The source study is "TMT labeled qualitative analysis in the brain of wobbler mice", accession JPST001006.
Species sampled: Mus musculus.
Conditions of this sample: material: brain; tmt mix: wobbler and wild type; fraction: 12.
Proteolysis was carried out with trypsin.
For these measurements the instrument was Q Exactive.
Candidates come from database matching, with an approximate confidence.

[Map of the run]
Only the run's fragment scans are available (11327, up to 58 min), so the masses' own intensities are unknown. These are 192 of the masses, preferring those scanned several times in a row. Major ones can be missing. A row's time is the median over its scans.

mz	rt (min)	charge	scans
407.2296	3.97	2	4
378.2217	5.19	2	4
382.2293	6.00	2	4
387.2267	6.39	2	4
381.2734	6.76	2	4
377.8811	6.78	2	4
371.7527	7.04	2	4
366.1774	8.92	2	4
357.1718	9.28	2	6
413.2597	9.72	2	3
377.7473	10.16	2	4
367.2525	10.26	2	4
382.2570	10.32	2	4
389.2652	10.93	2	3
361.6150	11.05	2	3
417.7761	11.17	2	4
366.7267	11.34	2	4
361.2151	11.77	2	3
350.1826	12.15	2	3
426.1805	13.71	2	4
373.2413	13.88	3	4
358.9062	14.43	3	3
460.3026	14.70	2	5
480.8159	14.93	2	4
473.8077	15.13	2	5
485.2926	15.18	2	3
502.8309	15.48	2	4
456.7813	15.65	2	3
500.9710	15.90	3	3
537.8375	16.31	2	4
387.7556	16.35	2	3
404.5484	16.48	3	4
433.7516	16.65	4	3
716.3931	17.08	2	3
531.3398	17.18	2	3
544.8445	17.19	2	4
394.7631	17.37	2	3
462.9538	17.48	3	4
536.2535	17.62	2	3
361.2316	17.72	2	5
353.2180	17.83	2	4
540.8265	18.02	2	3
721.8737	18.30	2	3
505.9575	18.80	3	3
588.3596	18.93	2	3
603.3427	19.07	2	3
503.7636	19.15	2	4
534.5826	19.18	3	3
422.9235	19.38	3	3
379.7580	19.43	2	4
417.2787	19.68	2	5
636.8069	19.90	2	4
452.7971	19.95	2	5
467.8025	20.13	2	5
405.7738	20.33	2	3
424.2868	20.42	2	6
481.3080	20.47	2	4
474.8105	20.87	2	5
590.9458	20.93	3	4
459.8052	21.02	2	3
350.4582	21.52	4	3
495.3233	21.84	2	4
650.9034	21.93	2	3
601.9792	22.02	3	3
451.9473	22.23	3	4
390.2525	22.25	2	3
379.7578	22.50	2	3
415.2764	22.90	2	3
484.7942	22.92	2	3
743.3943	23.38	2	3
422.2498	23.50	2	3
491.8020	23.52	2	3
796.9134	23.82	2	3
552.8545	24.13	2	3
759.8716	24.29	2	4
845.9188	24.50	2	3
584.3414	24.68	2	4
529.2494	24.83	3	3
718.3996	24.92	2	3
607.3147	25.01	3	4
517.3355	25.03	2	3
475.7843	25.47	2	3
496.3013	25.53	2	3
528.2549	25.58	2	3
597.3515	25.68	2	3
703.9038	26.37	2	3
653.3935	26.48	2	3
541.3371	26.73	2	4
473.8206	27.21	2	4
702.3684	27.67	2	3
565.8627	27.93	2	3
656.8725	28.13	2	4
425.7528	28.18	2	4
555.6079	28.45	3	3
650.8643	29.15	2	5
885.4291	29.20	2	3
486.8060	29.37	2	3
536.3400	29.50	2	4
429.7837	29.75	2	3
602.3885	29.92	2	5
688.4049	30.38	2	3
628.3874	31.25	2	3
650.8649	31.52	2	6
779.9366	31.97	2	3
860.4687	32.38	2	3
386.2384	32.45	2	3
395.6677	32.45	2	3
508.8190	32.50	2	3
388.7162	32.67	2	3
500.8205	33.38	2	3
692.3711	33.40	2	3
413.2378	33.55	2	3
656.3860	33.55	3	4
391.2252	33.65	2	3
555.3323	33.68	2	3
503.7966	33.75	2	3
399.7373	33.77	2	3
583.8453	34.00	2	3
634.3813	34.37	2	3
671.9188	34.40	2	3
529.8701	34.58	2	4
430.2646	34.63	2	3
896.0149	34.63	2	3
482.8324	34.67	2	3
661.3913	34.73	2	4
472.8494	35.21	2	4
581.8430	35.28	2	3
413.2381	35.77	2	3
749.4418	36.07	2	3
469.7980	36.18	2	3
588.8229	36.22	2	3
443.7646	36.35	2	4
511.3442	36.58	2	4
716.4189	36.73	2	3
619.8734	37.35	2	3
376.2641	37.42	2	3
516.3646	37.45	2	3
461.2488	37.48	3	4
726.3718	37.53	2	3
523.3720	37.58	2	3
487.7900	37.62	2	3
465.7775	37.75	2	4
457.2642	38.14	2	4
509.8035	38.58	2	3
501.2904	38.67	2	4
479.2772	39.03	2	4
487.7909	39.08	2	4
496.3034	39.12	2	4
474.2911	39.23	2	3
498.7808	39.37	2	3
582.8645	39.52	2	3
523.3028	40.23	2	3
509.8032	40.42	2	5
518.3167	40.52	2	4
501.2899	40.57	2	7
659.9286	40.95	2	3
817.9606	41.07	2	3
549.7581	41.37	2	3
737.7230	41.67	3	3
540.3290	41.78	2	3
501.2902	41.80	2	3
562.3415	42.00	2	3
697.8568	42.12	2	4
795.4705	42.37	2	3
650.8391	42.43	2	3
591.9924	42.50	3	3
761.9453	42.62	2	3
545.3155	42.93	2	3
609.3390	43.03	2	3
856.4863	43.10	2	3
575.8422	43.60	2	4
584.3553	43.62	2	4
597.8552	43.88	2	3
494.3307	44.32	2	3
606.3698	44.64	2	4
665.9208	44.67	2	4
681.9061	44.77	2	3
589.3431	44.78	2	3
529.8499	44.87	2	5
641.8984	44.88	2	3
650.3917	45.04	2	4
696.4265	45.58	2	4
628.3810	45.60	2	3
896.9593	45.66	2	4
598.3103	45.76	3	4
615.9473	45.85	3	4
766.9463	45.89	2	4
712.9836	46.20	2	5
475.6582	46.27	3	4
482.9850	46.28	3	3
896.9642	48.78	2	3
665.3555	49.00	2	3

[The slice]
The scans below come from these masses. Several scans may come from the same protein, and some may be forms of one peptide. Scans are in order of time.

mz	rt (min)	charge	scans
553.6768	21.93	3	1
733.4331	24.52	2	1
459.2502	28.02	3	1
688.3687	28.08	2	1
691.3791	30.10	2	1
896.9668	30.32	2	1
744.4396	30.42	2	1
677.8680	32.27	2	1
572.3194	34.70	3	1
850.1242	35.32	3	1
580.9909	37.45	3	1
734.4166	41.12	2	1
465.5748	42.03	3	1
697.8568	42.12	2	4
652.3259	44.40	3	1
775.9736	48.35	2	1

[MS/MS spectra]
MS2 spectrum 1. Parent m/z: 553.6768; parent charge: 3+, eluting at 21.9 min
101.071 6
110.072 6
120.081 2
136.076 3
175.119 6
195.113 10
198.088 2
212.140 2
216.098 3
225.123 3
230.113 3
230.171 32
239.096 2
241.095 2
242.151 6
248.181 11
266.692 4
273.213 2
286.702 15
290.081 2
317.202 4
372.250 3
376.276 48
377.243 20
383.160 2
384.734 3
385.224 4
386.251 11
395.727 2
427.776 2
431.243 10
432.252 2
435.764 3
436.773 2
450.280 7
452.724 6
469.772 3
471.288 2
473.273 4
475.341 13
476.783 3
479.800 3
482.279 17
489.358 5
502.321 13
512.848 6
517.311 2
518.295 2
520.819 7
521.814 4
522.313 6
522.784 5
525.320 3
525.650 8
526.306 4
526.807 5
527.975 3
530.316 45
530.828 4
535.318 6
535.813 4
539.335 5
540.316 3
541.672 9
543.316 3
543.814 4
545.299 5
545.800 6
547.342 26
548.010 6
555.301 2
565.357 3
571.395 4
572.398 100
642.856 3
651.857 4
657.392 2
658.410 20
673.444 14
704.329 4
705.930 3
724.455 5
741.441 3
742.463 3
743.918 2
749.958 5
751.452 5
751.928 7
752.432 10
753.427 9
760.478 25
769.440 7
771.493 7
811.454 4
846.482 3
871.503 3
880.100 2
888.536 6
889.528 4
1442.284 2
Interpretation: SNVK[TMT6plex]IQSTPVK[TMT6plex]
Conf.: 0.99
Alternative assignments: none in contention
Source protein: Ras-related protein Rab-1A (Rab1a, P62821)
What each peak is: y1 = 376.276 | y2 = 475.341 | y3 = 572.398 | y3 2+ = 286.702 | y4 = 673.444 | y5 = 760.478 | y6 = 888.536 | b4 = 658.410 | b5 = 771.493 | b5 2+ = 386.251 | b6 2+ = 450.280 | y5-H2O = 742.463 | y6-NH3 = 871.503 | y6-H2O 2+ = 435.764 | b5-H2O 2+ = 377.243 | b8-H2O 2+ = 535.318 | QS-H2O internal = 198.088 | QS internal = 216.098 | IQ internal = 242.151 | imm Q = 101.071 | intact tag = 230.171

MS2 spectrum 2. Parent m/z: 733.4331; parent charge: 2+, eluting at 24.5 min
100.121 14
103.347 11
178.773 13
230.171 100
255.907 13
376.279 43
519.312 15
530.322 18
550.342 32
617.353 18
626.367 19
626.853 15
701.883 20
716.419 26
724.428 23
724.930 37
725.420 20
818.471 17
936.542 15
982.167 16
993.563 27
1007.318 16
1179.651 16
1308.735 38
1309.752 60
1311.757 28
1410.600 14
Interpretation: [TMT6plex]-GSVGSVTVSSK[TMT6plex]
Conf.: 0.99
Alternative assignments: none in contention
Source protein: Protein EFR3 homolog A (Efr3a, Q8BG67)
What each peak is: y1 = 376.279 | y3 = 550.342 | y7 = 936.542 | y8 = 993.563 | b4 = 530.322 | b5 = 617.353 | b6 = 716.419 | precursor-H2O 2+ = 724.428 | precursor-NH3 2+ = 724.930 | intact tag = 230.171

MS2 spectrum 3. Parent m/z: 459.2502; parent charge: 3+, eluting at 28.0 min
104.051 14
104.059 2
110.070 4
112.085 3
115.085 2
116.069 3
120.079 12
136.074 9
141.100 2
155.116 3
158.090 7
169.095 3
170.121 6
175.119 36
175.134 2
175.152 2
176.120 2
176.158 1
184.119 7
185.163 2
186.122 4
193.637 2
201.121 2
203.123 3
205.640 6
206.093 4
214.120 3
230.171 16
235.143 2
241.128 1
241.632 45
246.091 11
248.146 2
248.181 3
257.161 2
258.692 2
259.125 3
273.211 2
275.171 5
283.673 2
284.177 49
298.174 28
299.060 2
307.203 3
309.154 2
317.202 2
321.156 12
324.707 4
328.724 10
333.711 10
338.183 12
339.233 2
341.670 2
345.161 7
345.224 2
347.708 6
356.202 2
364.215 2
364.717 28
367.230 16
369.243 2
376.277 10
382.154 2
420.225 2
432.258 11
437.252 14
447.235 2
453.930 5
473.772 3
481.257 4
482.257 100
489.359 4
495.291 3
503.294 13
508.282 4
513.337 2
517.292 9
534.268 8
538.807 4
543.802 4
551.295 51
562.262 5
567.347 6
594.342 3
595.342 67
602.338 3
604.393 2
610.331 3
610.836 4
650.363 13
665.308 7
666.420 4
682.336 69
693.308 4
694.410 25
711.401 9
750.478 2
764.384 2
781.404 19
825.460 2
Interpretation: [TMT6plex]-HDLVMNVYR
Conf.: 0.99
Alternative assignments: none in contention
Source protein: Fatty acid synthase (Fasn, P19096)
What each peak is: y1 = 175.119 | y2 = 338.183 | y3 = 437.252 | y4 = 551.295 | y5 = 682.336 | y5 2+ = 341.670 | y6 = 781.404 | b1 = 367.230 | b1 2+ = 184.119 | b2 = 482.257 | b2 2+ = 241.632 | b3 = 595.342 | b3 2+ = 298.174 | b4 = 694.410 | b4 2+ = 347.708 | y1-NH3 = 158.090 | y2-NH3 = 321.156 | y3-NH3 = 420.225 | y4-NH3 = 534.268 | y5-NH3 = 665.308 | y6-NH3 = 764.384 | a1 = 339.233 | a3 = 567.347 | a4 = 666.420 | NV internal = 214.120 | MN internal = 246.091 | VMN internal = 345.161 | imm M = 104.051 | imm H = 110.070 | imm Y = 136.074 | intact tag = 230.171
Another precursor seems to contribute: [TMT6plex]-RLNDFASAVR (3+, m/z 459.93): y3 = 345.224 | y4 = 432.258 | y5 = 503.294 | y6 = 650.363

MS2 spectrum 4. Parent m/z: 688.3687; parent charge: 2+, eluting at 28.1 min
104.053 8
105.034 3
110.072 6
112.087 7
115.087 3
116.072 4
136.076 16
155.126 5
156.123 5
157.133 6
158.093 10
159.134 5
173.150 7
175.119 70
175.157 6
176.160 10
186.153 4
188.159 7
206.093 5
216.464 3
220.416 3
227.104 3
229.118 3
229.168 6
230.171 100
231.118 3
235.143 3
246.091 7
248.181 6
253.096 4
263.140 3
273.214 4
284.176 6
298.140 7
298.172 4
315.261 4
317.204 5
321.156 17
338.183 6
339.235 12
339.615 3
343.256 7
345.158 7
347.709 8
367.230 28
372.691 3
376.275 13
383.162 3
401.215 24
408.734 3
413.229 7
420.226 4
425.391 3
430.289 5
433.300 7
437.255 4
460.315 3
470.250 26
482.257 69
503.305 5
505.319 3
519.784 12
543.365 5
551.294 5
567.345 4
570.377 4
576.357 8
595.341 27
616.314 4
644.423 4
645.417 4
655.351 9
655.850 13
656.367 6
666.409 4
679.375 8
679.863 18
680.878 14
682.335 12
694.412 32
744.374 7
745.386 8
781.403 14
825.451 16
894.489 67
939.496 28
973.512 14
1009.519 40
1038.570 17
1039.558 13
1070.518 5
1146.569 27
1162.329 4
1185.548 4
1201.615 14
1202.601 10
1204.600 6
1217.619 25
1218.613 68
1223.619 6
The same neutral mass as scan 3, at another charge and at about the same time. Shared peaks include that scan's b4, b4 2+, y1, y2, y3, y4, y5 and y6.
Interpretation: [TMT6plex]-HDLVMNVYR
Conf.: 0.99
Alternative assignments: none in contention
Source protein: Fatty acid synthase (Fasn, P19096)
What each peak is: y1 = 175.119 | y2 = 338.183 | y3 = 437.255 | y4 = 551.294 | y5 = 682.335 | y6 = 781.403 | y7 = 894.489 | y8 = 1009.519 | b1 = 367.230 | b2 = 482.257 | b3 = 595.341 | b4 = 694.412 | b4 2+ = 347.709 | b5 = 825.451 | b5 2+ = 413.229 | b6 = 939.496 | b6 2+ = 470.250 | b7 = 1038.570 | b7 2+ = 519.784 | y1-NH3 = 158.093 | y2-NH3 = 321.156 | y3-NH3 = 420.226 | a1 = 339.235 | a3 = 567.345 | precursor-NH3 2+ = 679.863 | DL internal = 229.118 | VM internal = 231.118 | VY-CO internal = 235.143 | MN internal = 246.091 | VY internal = 263.140 | VMN internal = 345.158 | imm M = 104.053 | imm H = 110.072 | imm R-NH3 = 112.087 | imm Y = 136.076 | intact tag = 230.171

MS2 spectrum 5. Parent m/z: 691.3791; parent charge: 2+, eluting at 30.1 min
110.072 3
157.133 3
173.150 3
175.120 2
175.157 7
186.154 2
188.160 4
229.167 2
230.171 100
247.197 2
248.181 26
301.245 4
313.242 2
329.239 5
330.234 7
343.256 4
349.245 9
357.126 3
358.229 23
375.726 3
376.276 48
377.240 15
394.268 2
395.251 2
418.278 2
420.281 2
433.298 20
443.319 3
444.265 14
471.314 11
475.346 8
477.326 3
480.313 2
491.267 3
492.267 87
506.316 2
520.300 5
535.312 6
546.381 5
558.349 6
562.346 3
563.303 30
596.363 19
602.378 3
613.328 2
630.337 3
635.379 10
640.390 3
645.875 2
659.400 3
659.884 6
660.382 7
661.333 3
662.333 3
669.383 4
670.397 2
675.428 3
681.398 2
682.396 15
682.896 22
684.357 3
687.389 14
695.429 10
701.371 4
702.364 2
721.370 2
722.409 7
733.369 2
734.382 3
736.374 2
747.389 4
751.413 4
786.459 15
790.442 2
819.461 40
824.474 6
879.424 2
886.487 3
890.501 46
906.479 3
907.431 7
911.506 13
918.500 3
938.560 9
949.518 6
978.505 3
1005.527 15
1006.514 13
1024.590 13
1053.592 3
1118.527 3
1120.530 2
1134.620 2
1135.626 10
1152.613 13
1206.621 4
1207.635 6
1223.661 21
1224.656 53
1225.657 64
Interpretation: [TMT6plex]-FDAPSC[Carbamidomethyl]VK[TMT6plex]
Conf.: 0.99
Alternative assignments: none in contention
Source protein: Synaptophysin (Syp, Q62277)
What each peak is: y1 = 376.276 | y2 = 475.346 | y3 = 635.379 | y4 = 722.409 | y5 = 819.461 | y6 = 890.501 | y7 = 1005.527 | b1 = 377.240 | b2 = 492.267 | b3 = 563.303 | b5 = 747.389 | a1 = 349.245 | a3 = 535.312 | intact tag = 230.171

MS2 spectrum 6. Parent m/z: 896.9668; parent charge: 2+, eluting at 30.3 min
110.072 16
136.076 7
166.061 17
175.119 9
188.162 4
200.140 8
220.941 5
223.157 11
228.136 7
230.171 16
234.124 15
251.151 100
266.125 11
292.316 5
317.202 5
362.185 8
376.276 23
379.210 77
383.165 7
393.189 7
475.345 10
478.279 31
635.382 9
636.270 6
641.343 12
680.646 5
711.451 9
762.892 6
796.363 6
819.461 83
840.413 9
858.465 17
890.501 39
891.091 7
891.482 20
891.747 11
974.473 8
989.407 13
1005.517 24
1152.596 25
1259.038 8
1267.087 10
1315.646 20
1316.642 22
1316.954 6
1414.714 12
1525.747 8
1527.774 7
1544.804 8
Relative to scan 5, this peptide measures about 411.18 Da heavier. Shared peaks include scan 5's y1, y2, y3, y5, y6 and y7. Shifted by that mass: that scan's b3 to 974.473 (b8 here).
Interpretation: LHQVYFDAPSC[Carbamidomethyl]VK[TMT6plex]
Conf.: 0.99
Alternative assignments: none in contention
Source protein: Synaptophysin (Syp, Q62277)
What each peak is: y1 = 376.276 | y2 = 475.345 | y3 = 635.382 | y5 = 819.461 | y6 = 890.501 | y7 = 1005.517 | y8 = 1152.596 | y9 = 1315.646 | y10 = 1414.714 | b2 = 251.151 | b3 = 379.210 | b4 = 478.279 | b5 = 641.343 | b8 = 974.473 | y11-NH3 = 1525.747 | y11-H2O 2+ = 762.892 | b3-NH3 = 362.185 | a2 = 223.157 | QV-CO internal = 200.140 | QV internal = 228.136 | HQ internal = 266.125 | imm H = 110.072 | imm Y = 136.076 | intact tag = 230.171 | y9 iso1 = 1316.642

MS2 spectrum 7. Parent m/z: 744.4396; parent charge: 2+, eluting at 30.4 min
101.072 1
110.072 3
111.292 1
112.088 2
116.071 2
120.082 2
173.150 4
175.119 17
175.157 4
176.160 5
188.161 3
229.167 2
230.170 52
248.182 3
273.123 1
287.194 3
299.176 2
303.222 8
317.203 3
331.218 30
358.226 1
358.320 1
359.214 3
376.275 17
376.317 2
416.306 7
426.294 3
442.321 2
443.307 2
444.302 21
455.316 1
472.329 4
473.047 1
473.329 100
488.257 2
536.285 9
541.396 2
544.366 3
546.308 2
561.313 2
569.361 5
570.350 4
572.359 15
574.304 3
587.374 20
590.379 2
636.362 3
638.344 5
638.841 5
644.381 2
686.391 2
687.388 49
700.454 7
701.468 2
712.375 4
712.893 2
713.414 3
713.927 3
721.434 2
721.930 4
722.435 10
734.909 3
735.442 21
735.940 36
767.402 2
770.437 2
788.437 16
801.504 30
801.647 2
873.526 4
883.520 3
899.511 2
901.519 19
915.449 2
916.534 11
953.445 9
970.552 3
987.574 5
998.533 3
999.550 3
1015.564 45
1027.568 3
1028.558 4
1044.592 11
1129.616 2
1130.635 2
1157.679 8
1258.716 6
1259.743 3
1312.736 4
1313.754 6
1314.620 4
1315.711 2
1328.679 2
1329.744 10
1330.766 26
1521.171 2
Interpretation: [TMT6plex]-TIQDTLNPK[TMT6plex]
Conf.: 0.70
Alternative assignments: [TMT6plex]-TLQDTLNPK[TMT6plex], probability 0.30
These differ only by I and L, which have the same mass.
Source protein: Intersectin-1 (Itsn1, Q9Z0R4) (or a close relative)
What each peak is (first sequence): y1 = 376.275 | y2 = 473.329 | y3 = 587.374 | y4 = 700.454 | y5 = 801.504 | y6 = 916.534 | y7 = 1044.592 | y8 = 1157.679 | b1 = 331.218 | b2 = 444.302 | b3 = 572.359 | b4 = 687.388 | b5 = 788.437 | b6 = 901.519 | b7 = 1015.564 | y2-H2O = 455.316 | y3-H2O = 569.361 | y3-NH3 = 570.350 | y6-NH3 = 899.511 | y7-NH3 = 1027.568 | b2-H2O = 426.294 | b7-NH3 = 998.533 | a1 = 303.222 | a2 = 416.306 | a3 = 544.366 | a6 = 873.526 | a7 = 987.574 | precursor-H2O 2+ = 735.442 | precursor-NH3 2+ = 735.940 | imm Q = 101.072 | intact tag = 230.170

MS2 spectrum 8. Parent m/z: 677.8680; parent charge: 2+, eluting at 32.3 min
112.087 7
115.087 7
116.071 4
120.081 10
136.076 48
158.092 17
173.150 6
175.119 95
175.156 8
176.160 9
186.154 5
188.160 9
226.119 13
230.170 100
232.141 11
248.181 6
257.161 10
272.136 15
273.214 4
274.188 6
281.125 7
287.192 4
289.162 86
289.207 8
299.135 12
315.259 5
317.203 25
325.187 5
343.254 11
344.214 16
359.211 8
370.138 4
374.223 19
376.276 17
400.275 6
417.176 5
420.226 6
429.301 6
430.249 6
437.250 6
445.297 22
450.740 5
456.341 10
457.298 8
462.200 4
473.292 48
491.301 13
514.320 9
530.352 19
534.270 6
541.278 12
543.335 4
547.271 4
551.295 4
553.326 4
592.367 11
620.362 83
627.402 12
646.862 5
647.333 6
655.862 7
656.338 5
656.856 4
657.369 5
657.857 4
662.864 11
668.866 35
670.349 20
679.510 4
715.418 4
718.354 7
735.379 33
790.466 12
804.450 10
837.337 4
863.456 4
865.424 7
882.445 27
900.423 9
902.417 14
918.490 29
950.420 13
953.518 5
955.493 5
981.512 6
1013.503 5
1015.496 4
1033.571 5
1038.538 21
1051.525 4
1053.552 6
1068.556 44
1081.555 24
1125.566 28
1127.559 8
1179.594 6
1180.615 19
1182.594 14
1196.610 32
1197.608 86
Interpretation: [TMT6plex]-SGVFPSNYVR
Conf.: 0.99
Alternative assignments: none in contention
Source protein: Intersectin-1 (Itsn1, Q9Z0R4)
What each peak is: y1 = 175.119 | y2 = 274.188 | y3 = 437.250 | y4 = 551.295 | y6 = 735.379 | y7 = 882.445 | y8 = 981.512 | y9 = 1038.538 | b1 = 317.203 | b2 = 374.223 | b3 = 473.292 | b4 = 620.362 | b6 = 804.450 | b7 = 918.490 | b8 = 1081.555 | b9 = 1180.615 | y1-NH3 = 158.092 | y2-NH3 = 257.161 | y3-NH3 = 420.226 | y4-NH3 = 534.270 | y6-NH3 = 718.354 | y7-NH3 = 865.424 | a1 = 289.207 | a3 = 445.297 | a4 = 592.367 | a8 = 1053.552 | precursor-H2O 2+ = 668.866 | PSN-H2O internal = 281.125 | PSN internal = 299.135 | PSNY internal = 462.200 | imm R-NH3 = 112.087 | imm F = 120.081 | imm Y = 136.076 | intact tag = 230.170

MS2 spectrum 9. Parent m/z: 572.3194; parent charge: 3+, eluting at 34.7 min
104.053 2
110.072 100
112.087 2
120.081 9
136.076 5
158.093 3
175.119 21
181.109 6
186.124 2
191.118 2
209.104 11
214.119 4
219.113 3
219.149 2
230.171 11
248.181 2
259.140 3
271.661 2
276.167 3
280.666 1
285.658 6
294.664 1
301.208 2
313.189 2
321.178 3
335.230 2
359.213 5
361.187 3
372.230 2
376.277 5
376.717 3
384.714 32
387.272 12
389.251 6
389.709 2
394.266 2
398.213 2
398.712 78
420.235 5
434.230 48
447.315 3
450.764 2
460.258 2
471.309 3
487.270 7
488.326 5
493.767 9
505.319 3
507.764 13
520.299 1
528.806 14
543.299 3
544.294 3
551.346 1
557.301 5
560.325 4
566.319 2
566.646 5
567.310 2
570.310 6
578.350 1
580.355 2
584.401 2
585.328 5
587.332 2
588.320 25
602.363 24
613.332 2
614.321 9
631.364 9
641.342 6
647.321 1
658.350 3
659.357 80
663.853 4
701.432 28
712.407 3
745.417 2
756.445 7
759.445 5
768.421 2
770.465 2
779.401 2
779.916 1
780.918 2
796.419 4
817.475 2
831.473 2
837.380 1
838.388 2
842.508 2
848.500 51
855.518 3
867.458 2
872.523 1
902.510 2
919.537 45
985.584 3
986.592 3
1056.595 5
Interpretation: [TMT6plex]-EQTAHAFVNVLTR
Conf.: 0.99
Alternative assignments: none in contention
Source protein: Fatty acid synthase (Fasn, P19096)
What each peak is: y1 = 175.119 | y2 = 276.167 | y3 = 389.251 | y5 = 602.363 | y6 = 701.432 | y7 = 848.500 | y8 = 919.537 | y9 = 1056.595 | y9 2+ = 528.806 | b1 = 359.213 | b2 = 487.270 | b3 = 588.320 | b4 = 659.357 | b5 = 796.419 | b5 2+ = 398.712 | b6 = 867.458 | b6 2+ = 434.230 | b7 2+ = 507.764 | b8 2+ = 557.301 | b9 2+ = 614.321 | b10 2+ = 663.853 | y1-NH3 = 158.093 | y2-NH3 = 259.140 | y3-H2O 2+ = 186.124 | y7-NH3 = 831.473 | y8-NH3 = 902.510 | b3-H2O = 570.310 | b4-H2O = 641.342 | b5-H2O 2+ = 389.709 | a3 = 560.325 | a4 = 631.364 | a5 = 768.421 | precursor-H2O 3+ = 566.319 | precursor-NH3 3+ = 566.646 | AH-CO internal = 181.109 | AF-CO internal = 191.118 | AH internal = 209.104 | VN internal = 214.119 | AF internal = 219.113 | VNV internal = 313.189 | FVN internal = 361.187 | FVNV internal = 460.258 | imm H = 110.072 | imm R-NH3 = 112.087 | imm F = 120.081 | intact tag = 230.171

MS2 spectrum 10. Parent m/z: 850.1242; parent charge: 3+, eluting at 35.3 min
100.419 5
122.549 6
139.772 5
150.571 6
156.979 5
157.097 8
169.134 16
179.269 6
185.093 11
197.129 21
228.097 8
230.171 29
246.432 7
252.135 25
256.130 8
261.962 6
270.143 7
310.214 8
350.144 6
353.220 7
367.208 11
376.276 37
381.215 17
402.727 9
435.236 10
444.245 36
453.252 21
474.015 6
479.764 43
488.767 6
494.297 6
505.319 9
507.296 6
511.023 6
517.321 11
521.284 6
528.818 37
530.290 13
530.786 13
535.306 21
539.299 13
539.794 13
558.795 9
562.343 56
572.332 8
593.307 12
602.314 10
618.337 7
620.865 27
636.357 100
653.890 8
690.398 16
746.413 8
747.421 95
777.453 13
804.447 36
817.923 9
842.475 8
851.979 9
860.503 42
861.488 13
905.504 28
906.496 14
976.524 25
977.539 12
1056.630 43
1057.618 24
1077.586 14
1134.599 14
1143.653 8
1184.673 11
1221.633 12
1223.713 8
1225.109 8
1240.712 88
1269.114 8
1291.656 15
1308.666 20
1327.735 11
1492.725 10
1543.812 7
Interpretation: [TMT6plex]-SAFTPATATGSSPSPVLGQGEK[TMT6plex]
Conf.: 0.99
Alternative assignments: none in contention
Source protein: Intersectin-1 (Itsn1, Q9Z0R4)
What each peak is: y1 = 376.276 | y2 = 505.319 | y3 = 562.343 | y4 = 690.398 | y5 = 747.421 | y6 = 860.503 | y8 = 1056.630 | y8 2+ = 528.818 | y9 = 1143.653 | y9 2+ = 572.332 | y10 = 1240.712 | y10 2+ = 620.865 | y11 = 1327.735 | b3 = 535.306 | b4 = 636.357 | b6 = 804.447 | b7 = 905.504 | b8 = 976.524 | b9 = 1077.586 | b10 = 1134.599 | b11 = 1221.633 | b12 = 1308.666 | b4-H2O = 618.337 | SP-CO internal = 157.097 | PV-CO internal = 169.134 | SP internal = 185.093 | PV internal = 197.129 | TPA-H2O internal = 252.135 | TPA internal = 270.143 | PVL internal = 310.214 | PSPV internal = 381.215 | PSPVL internal = 494.297 | intact tag = 230.171

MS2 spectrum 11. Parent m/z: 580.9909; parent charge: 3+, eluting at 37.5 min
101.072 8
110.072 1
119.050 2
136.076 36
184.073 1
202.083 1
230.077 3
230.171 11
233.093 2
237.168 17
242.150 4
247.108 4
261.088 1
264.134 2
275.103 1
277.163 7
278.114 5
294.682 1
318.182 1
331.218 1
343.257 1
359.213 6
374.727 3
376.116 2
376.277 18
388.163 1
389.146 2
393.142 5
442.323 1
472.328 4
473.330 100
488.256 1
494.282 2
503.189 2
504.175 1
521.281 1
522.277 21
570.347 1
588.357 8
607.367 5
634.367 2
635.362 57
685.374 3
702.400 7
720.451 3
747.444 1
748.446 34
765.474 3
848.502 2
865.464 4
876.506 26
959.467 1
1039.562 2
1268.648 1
Interpretation: [TMT6plex]-EYLLQYNDPK[TMT6plex]
Conf.: 0.99
Alternative assignments: none in contention
Source protein: NADH dehydrogenase [ubiquinone] 1 beta subcomplex subunit 4 (Ndufb4, Q9CQC7)
What each peak is: y1 = 376.277 | y2 = 473.330 | y2 2+ = 237.168 | y3 = 588.357 | y3 2+ = 294.682 | y4 = 702.400 | y5 = 865.464 | b1 = 359.213 | b2 = 522.277 | b3 = 635.362 | b4 = 748.446 | b5 = 876.506 | b6 = 1039.562 | b8 = 1268.648 | y3-H2O = 570.347 | y4-NH3 = 685.374 | y6-H2O 2+ = 488.256 | a1 = 331.218 | a2 = 494.282 | a3 = 607.367 | a4 = 720.451 | ND-CO internal = 202.083 | ND internal = 230.077 | LQ internal = 242.150 | YN internal = 278.114 | YND internal = 393.142 | imm Q = 101.072 | imm Y = 136.076 | intact tag = 230.171

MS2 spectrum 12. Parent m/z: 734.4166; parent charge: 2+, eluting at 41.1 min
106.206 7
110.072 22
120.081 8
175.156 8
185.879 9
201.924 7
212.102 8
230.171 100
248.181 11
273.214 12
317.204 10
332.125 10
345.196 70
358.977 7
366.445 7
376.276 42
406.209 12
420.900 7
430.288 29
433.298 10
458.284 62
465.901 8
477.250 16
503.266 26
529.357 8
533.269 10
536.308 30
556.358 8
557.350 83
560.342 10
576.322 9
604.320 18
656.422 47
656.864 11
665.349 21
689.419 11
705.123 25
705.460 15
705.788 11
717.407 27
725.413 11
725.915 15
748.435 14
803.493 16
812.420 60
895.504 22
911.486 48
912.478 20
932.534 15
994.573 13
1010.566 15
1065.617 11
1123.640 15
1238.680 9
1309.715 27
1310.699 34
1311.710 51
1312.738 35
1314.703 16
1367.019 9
Interpretation: [TMT6plex]-DLVVFEC[Carbamidomethyl]K[TMT6plex]
Conf.: 0.99
Alternative assignments: none in contention
Source protein: RAS guanyl-releasing protein 1 (Rasgrp1, Q9Z1S3)
What each peak is: y1 = 376.276 | y2 = 536.308 | y3 = 665.349 | y4 = 812.420 | y5 = 911.486 | y6 = 1010.566 | y7 = 1123.640 | b1 = 345.196 | b2 = 458.284 | b3 = 557.350 | b4 = 656.422 | b5 = 803.493 | b6 = 932.534 | a1 = 317.204 | a2 = 430.288 | a3 = 529.357 | precursor-H2O 2+ = 725.413 | precursor-NH3 2+ = 725.915 | imm F = 120.081 | intact tag = 230.171

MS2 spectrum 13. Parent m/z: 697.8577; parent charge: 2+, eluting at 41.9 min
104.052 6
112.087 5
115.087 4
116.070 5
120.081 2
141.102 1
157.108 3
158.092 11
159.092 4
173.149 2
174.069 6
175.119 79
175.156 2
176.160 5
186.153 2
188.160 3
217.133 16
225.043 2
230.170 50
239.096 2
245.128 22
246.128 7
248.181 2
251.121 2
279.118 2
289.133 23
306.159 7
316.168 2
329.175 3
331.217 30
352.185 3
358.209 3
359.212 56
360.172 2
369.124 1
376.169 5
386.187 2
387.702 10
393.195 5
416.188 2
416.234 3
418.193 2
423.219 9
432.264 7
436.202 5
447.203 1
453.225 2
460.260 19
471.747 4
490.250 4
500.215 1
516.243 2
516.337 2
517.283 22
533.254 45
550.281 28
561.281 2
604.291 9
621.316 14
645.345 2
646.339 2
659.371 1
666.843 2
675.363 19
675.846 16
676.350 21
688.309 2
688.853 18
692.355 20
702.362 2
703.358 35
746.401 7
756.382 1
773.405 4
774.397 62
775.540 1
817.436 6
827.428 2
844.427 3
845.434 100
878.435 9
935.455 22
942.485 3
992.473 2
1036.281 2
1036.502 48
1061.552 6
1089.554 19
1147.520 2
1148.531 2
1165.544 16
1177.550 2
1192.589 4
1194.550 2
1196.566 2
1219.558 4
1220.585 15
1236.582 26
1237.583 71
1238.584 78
Interpretation: [TMT6plex]-ETGWAAPFMR
Conf.: 0.99
Alternative assignments: none in contention
Source protein: Synaptophysin (Syp, Q62277)
What each peak is: y1 = 175.119 | y2 = 306.159 | y3 = 453.225 | y4 = 550.281 | y5 = 621.316 | y6 = 692.355 | y7 = 878.435 | y8 = 935.455 | y9 = 1036.502 | b1 = 359.212 | b2 = 460.260 | b3 = 517.283 | b4 = 703.358 | b5 = 774.397 | b6 = 845.434 | b7 = 942.485 | b8 = 1089.554 | b9 = 1220.585 | y1-H2O = 157.108 | y1-NH3 = 158.092 | y2-NH3 = 289.133 | y3-NH3 = 436.202 | y4-NH3 = 533.254 | y5-NH3 = 604.291 | b5-H2O = 756.382 | b6-H2O = 827.428 | a1 = 331.217 | a2 = 432.264 | a4 = 675.363 | a5 = 746.401 | a6 = 817.436 | precursor-H2O 2+ = 688.853 | PF-CO internal = 217.133 | PF internal = 245.128 | FM-CO internal = 251.121 | FM internal = 279.118 | PFM internal = 376.169 | APFM internal = 447.203 | imm M = 104.052 | imm R-NH3 = 112.087 | imm F = 120.081 | imm W = 159.092 | intact tag = 230.170

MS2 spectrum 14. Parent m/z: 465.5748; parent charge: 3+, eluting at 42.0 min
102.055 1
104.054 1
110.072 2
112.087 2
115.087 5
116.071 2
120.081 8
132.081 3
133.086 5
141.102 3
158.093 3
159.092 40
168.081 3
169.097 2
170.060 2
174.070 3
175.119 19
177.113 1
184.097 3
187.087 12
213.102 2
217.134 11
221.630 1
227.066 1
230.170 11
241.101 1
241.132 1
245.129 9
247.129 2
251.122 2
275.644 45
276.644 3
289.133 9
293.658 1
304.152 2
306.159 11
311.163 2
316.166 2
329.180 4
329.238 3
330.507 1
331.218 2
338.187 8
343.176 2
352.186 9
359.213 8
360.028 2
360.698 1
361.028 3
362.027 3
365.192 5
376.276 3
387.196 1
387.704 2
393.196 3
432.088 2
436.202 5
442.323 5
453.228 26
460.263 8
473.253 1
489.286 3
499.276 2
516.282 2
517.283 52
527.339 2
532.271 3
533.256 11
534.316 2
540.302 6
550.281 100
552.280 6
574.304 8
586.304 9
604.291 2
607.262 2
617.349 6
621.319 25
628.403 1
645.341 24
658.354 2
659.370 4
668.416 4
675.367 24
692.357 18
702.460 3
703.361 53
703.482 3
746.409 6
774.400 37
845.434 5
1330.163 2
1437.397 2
Same neutral mass as scan 13, in a different charge state and at about the same time. Recurring here: that scan's b5, b6, y1, y2, y3, y4, y5 and y6.
Interpretation: [TMT6plex]-ETGWAAPFMR
Conf.: 0.99
Alternative assignments: none in contention
Source protein: Synaptophysin (Syp, Q62277)
What each peak is: y1 = 175.119 | y2 = 306.159 | y3 = 453.228 | y4 = 550.281 | y4 2+ = 275.644 | y5 = 621.319 | y5 2+ = 311.163 | y6 = 692.357 | b1 = 359.213 | b2 = 460.263 | b3 = 517.283 | b4 = 703.361 | b5 = 774.400 | b6 = 845.434 | y1-NH3 = 158.093 | y2-NH3 = 289.133 | y3-NH3 = 436.202 | y4-H2O = 532.271 | y4-NH3 = 533.256 | y5-NH3 = 604.291 | b3-H2O = 499.276 | a1 = 331.218 | a3 = 489.286 | a4 = 675.367 | a5 = 746.409 | AP-CO internal = 141.102 | AP internal = 169.097 | PF-CO internal = 217.134 | PF internal = 245.129 | APF internal = 316.166 | imm E = 102.055 | imm M = 104.054 | imm R-NH3 = 112.087 | imm F = 120.081 | imm W = 159.092 | intact tag = 230.170

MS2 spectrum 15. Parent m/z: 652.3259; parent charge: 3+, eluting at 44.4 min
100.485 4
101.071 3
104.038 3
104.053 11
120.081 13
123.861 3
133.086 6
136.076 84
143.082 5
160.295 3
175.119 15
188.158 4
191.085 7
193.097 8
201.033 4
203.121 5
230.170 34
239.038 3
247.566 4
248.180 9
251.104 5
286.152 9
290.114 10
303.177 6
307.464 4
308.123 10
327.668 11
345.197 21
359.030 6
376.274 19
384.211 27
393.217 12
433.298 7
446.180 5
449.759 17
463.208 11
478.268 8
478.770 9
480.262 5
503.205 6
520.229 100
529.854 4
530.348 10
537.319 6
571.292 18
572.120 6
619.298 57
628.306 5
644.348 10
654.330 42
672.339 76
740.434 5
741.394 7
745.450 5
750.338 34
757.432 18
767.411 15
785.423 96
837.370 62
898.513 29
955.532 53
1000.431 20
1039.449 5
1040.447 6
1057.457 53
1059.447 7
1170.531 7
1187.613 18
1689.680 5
Interpretation: [TMT6plex]-DPETLLGYSMVGC[Carbamidomethyl]QR
Conf.: 0.99
Alternative assignments: none in contention
Source protein: Fatty acid synthase (Fasn, P19096)
What each peak is: y1 = 175.119 | y2 = 303.177 | y3 = 463.208 | y4 = 520.229 | y5 = 619.298 | y6 = 750.338 | y7 = 837.370 | y8 = 1000.431 | y9 = 1057.457 | y10 = 1170.531 | b1 = 345.197 | b3 = 571.292 | b4 = 672.339 | b5 = 785.423 | b6 = 898.513 | b7 = 955.532 | y2-NH3 = 286.152 | y3-NH3 = 446.180 | y4-NH3 = 503.205 | y9-H2O = 1039.449 | b4-H2O = 654.330 | b5-H2O = 767.411 | b9-H2O = 1187.613 | a4 = 644.348 | a5 = 757.432 | YS internal = 251.104 | GYS-H2O internal = 290.114 | GYS internal = 308.123 | imm Q = 101.071 | imm M = 104.053 | imm Y = 136.076 | intact tag = 230.170 | y9-H2O iso1 = 1040.447

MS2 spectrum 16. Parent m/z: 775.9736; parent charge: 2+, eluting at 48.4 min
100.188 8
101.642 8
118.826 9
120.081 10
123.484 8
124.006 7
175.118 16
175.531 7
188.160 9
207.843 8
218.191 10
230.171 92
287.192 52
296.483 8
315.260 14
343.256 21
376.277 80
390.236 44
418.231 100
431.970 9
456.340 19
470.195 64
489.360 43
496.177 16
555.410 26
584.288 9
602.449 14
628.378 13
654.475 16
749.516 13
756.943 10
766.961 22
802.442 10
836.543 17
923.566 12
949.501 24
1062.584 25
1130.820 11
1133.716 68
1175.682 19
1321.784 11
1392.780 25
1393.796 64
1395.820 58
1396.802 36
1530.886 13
Interpretation: [TMT6plex]-GMPLSSFILK[TMT6plex]
Conf.: 0.50
Alternative assignments: [TMT6plex]-GMPLSSFLLK[TMT6plex], probability 0.50
These differ only by I and L, which have the same mass.
Source protein: Intersectin-1 (Itsn1, Q9Z0R4) (or a close relative)
What each peak is (first sequence): y1 = 376.277 | y2 = 489.360 | y3 = 602.449 | y4 = 749.516 | y5 = 836.543 | y6 = 923.566 | y8 = 1133.716 | b1 = 287.192 | b2 = 418.231 | b4 = 628.378 | b6 = 802.442 | b7 = 949.501 | b8 = 1062.584 | b9 = 1175.682 | a2 = 390.236 | precursor-H2O 2+ = 766.961 | imm F = 120.081 | intact tag = 230.171

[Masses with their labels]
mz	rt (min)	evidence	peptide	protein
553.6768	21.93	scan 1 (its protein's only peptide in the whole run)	SNVK[TMT6plex]IQSTPVK[TMT6plex]	Rab1a (rests on one peptide)
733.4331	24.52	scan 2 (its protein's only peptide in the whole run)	[TMT6plex]-GSVGSVTVSSK[TMT6plex]	Efr3a (rests on one peptide)
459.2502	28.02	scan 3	[TMT6plex]-HDLVMNVYR	Fasn
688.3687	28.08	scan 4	[TMT6plex]-HDLVMNVYR	Fasn
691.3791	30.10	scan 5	[TMT6plex]-FDAPSC[Carbamidomethyl]VK[TMT6plex]	Syp
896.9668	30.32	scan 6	LHQVYFDAPSC[Carbamidomethyl]VK[TMT6plex]	Syp
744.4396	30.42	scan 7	[TMT6plex]-TIQDTLNPK[TMT6plex] (I or L uncertain)	Itsn1 (or a close relative)
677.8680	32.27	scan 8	[TMT6plex]-SGVFPSNYVR	Itsn1
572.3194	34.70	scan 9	[TMT6plex]-EQTAHAFVNVLTR	Fasn
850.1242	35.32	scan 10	[TMT6plex]-SAFTPATATGSSPSPVLGQGEK[TMT6plex]	Itsn1
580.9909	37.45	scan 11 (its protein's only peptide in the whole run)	[TMT6plex]-EYLLQYNDPK[TMT6plex]	Ndufb4 (rests on one peptide)
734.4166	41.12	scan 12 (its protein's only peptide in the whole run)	[TMT6plex]-DLVVFEC[Carbamidomethyl]K[TMT6plex]	Rasgrp1 (rests on one peptide)
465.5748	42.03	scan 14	[TMT6plex]-ETGWAAPFMR	Syp
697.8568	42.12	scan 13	[TMT6plex]-ETGWAAPFMR	Syp
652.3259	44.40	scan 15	[TMT6plex]-DPETLLGYSMVGC[Carbamidomethyl]QR	Fasn
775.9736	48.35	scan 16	[TMT6plex]-GMPLSSFILK[TMT6plex] (I or L uncertain)	Itsn1 (or a close relative)

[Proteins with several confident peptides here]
- Scans 3, 4, 9 and 15: 3 peptides of Fatty acid synthase (Fasn, P19096). These scans cover residues 123-137, 1492-1500 and 1519-1531 of its 2504 residues.
- Scans 5, 6, 13 and 14: 3 peptides of Synaptophysin (Syp, Q62277). These scans cover residues 77-89 and 226-235 of its 314 residues.
- Scans 7, 8, 10 and 16: 4 peptides of Intersectin-1 (Itsn1, Q9Z0R4). These scans cover residues 884-905, 1040-1049, 1361-1370 and 1627-1635 of its 1714 residues. 2 of the peptides could also come from a close relative.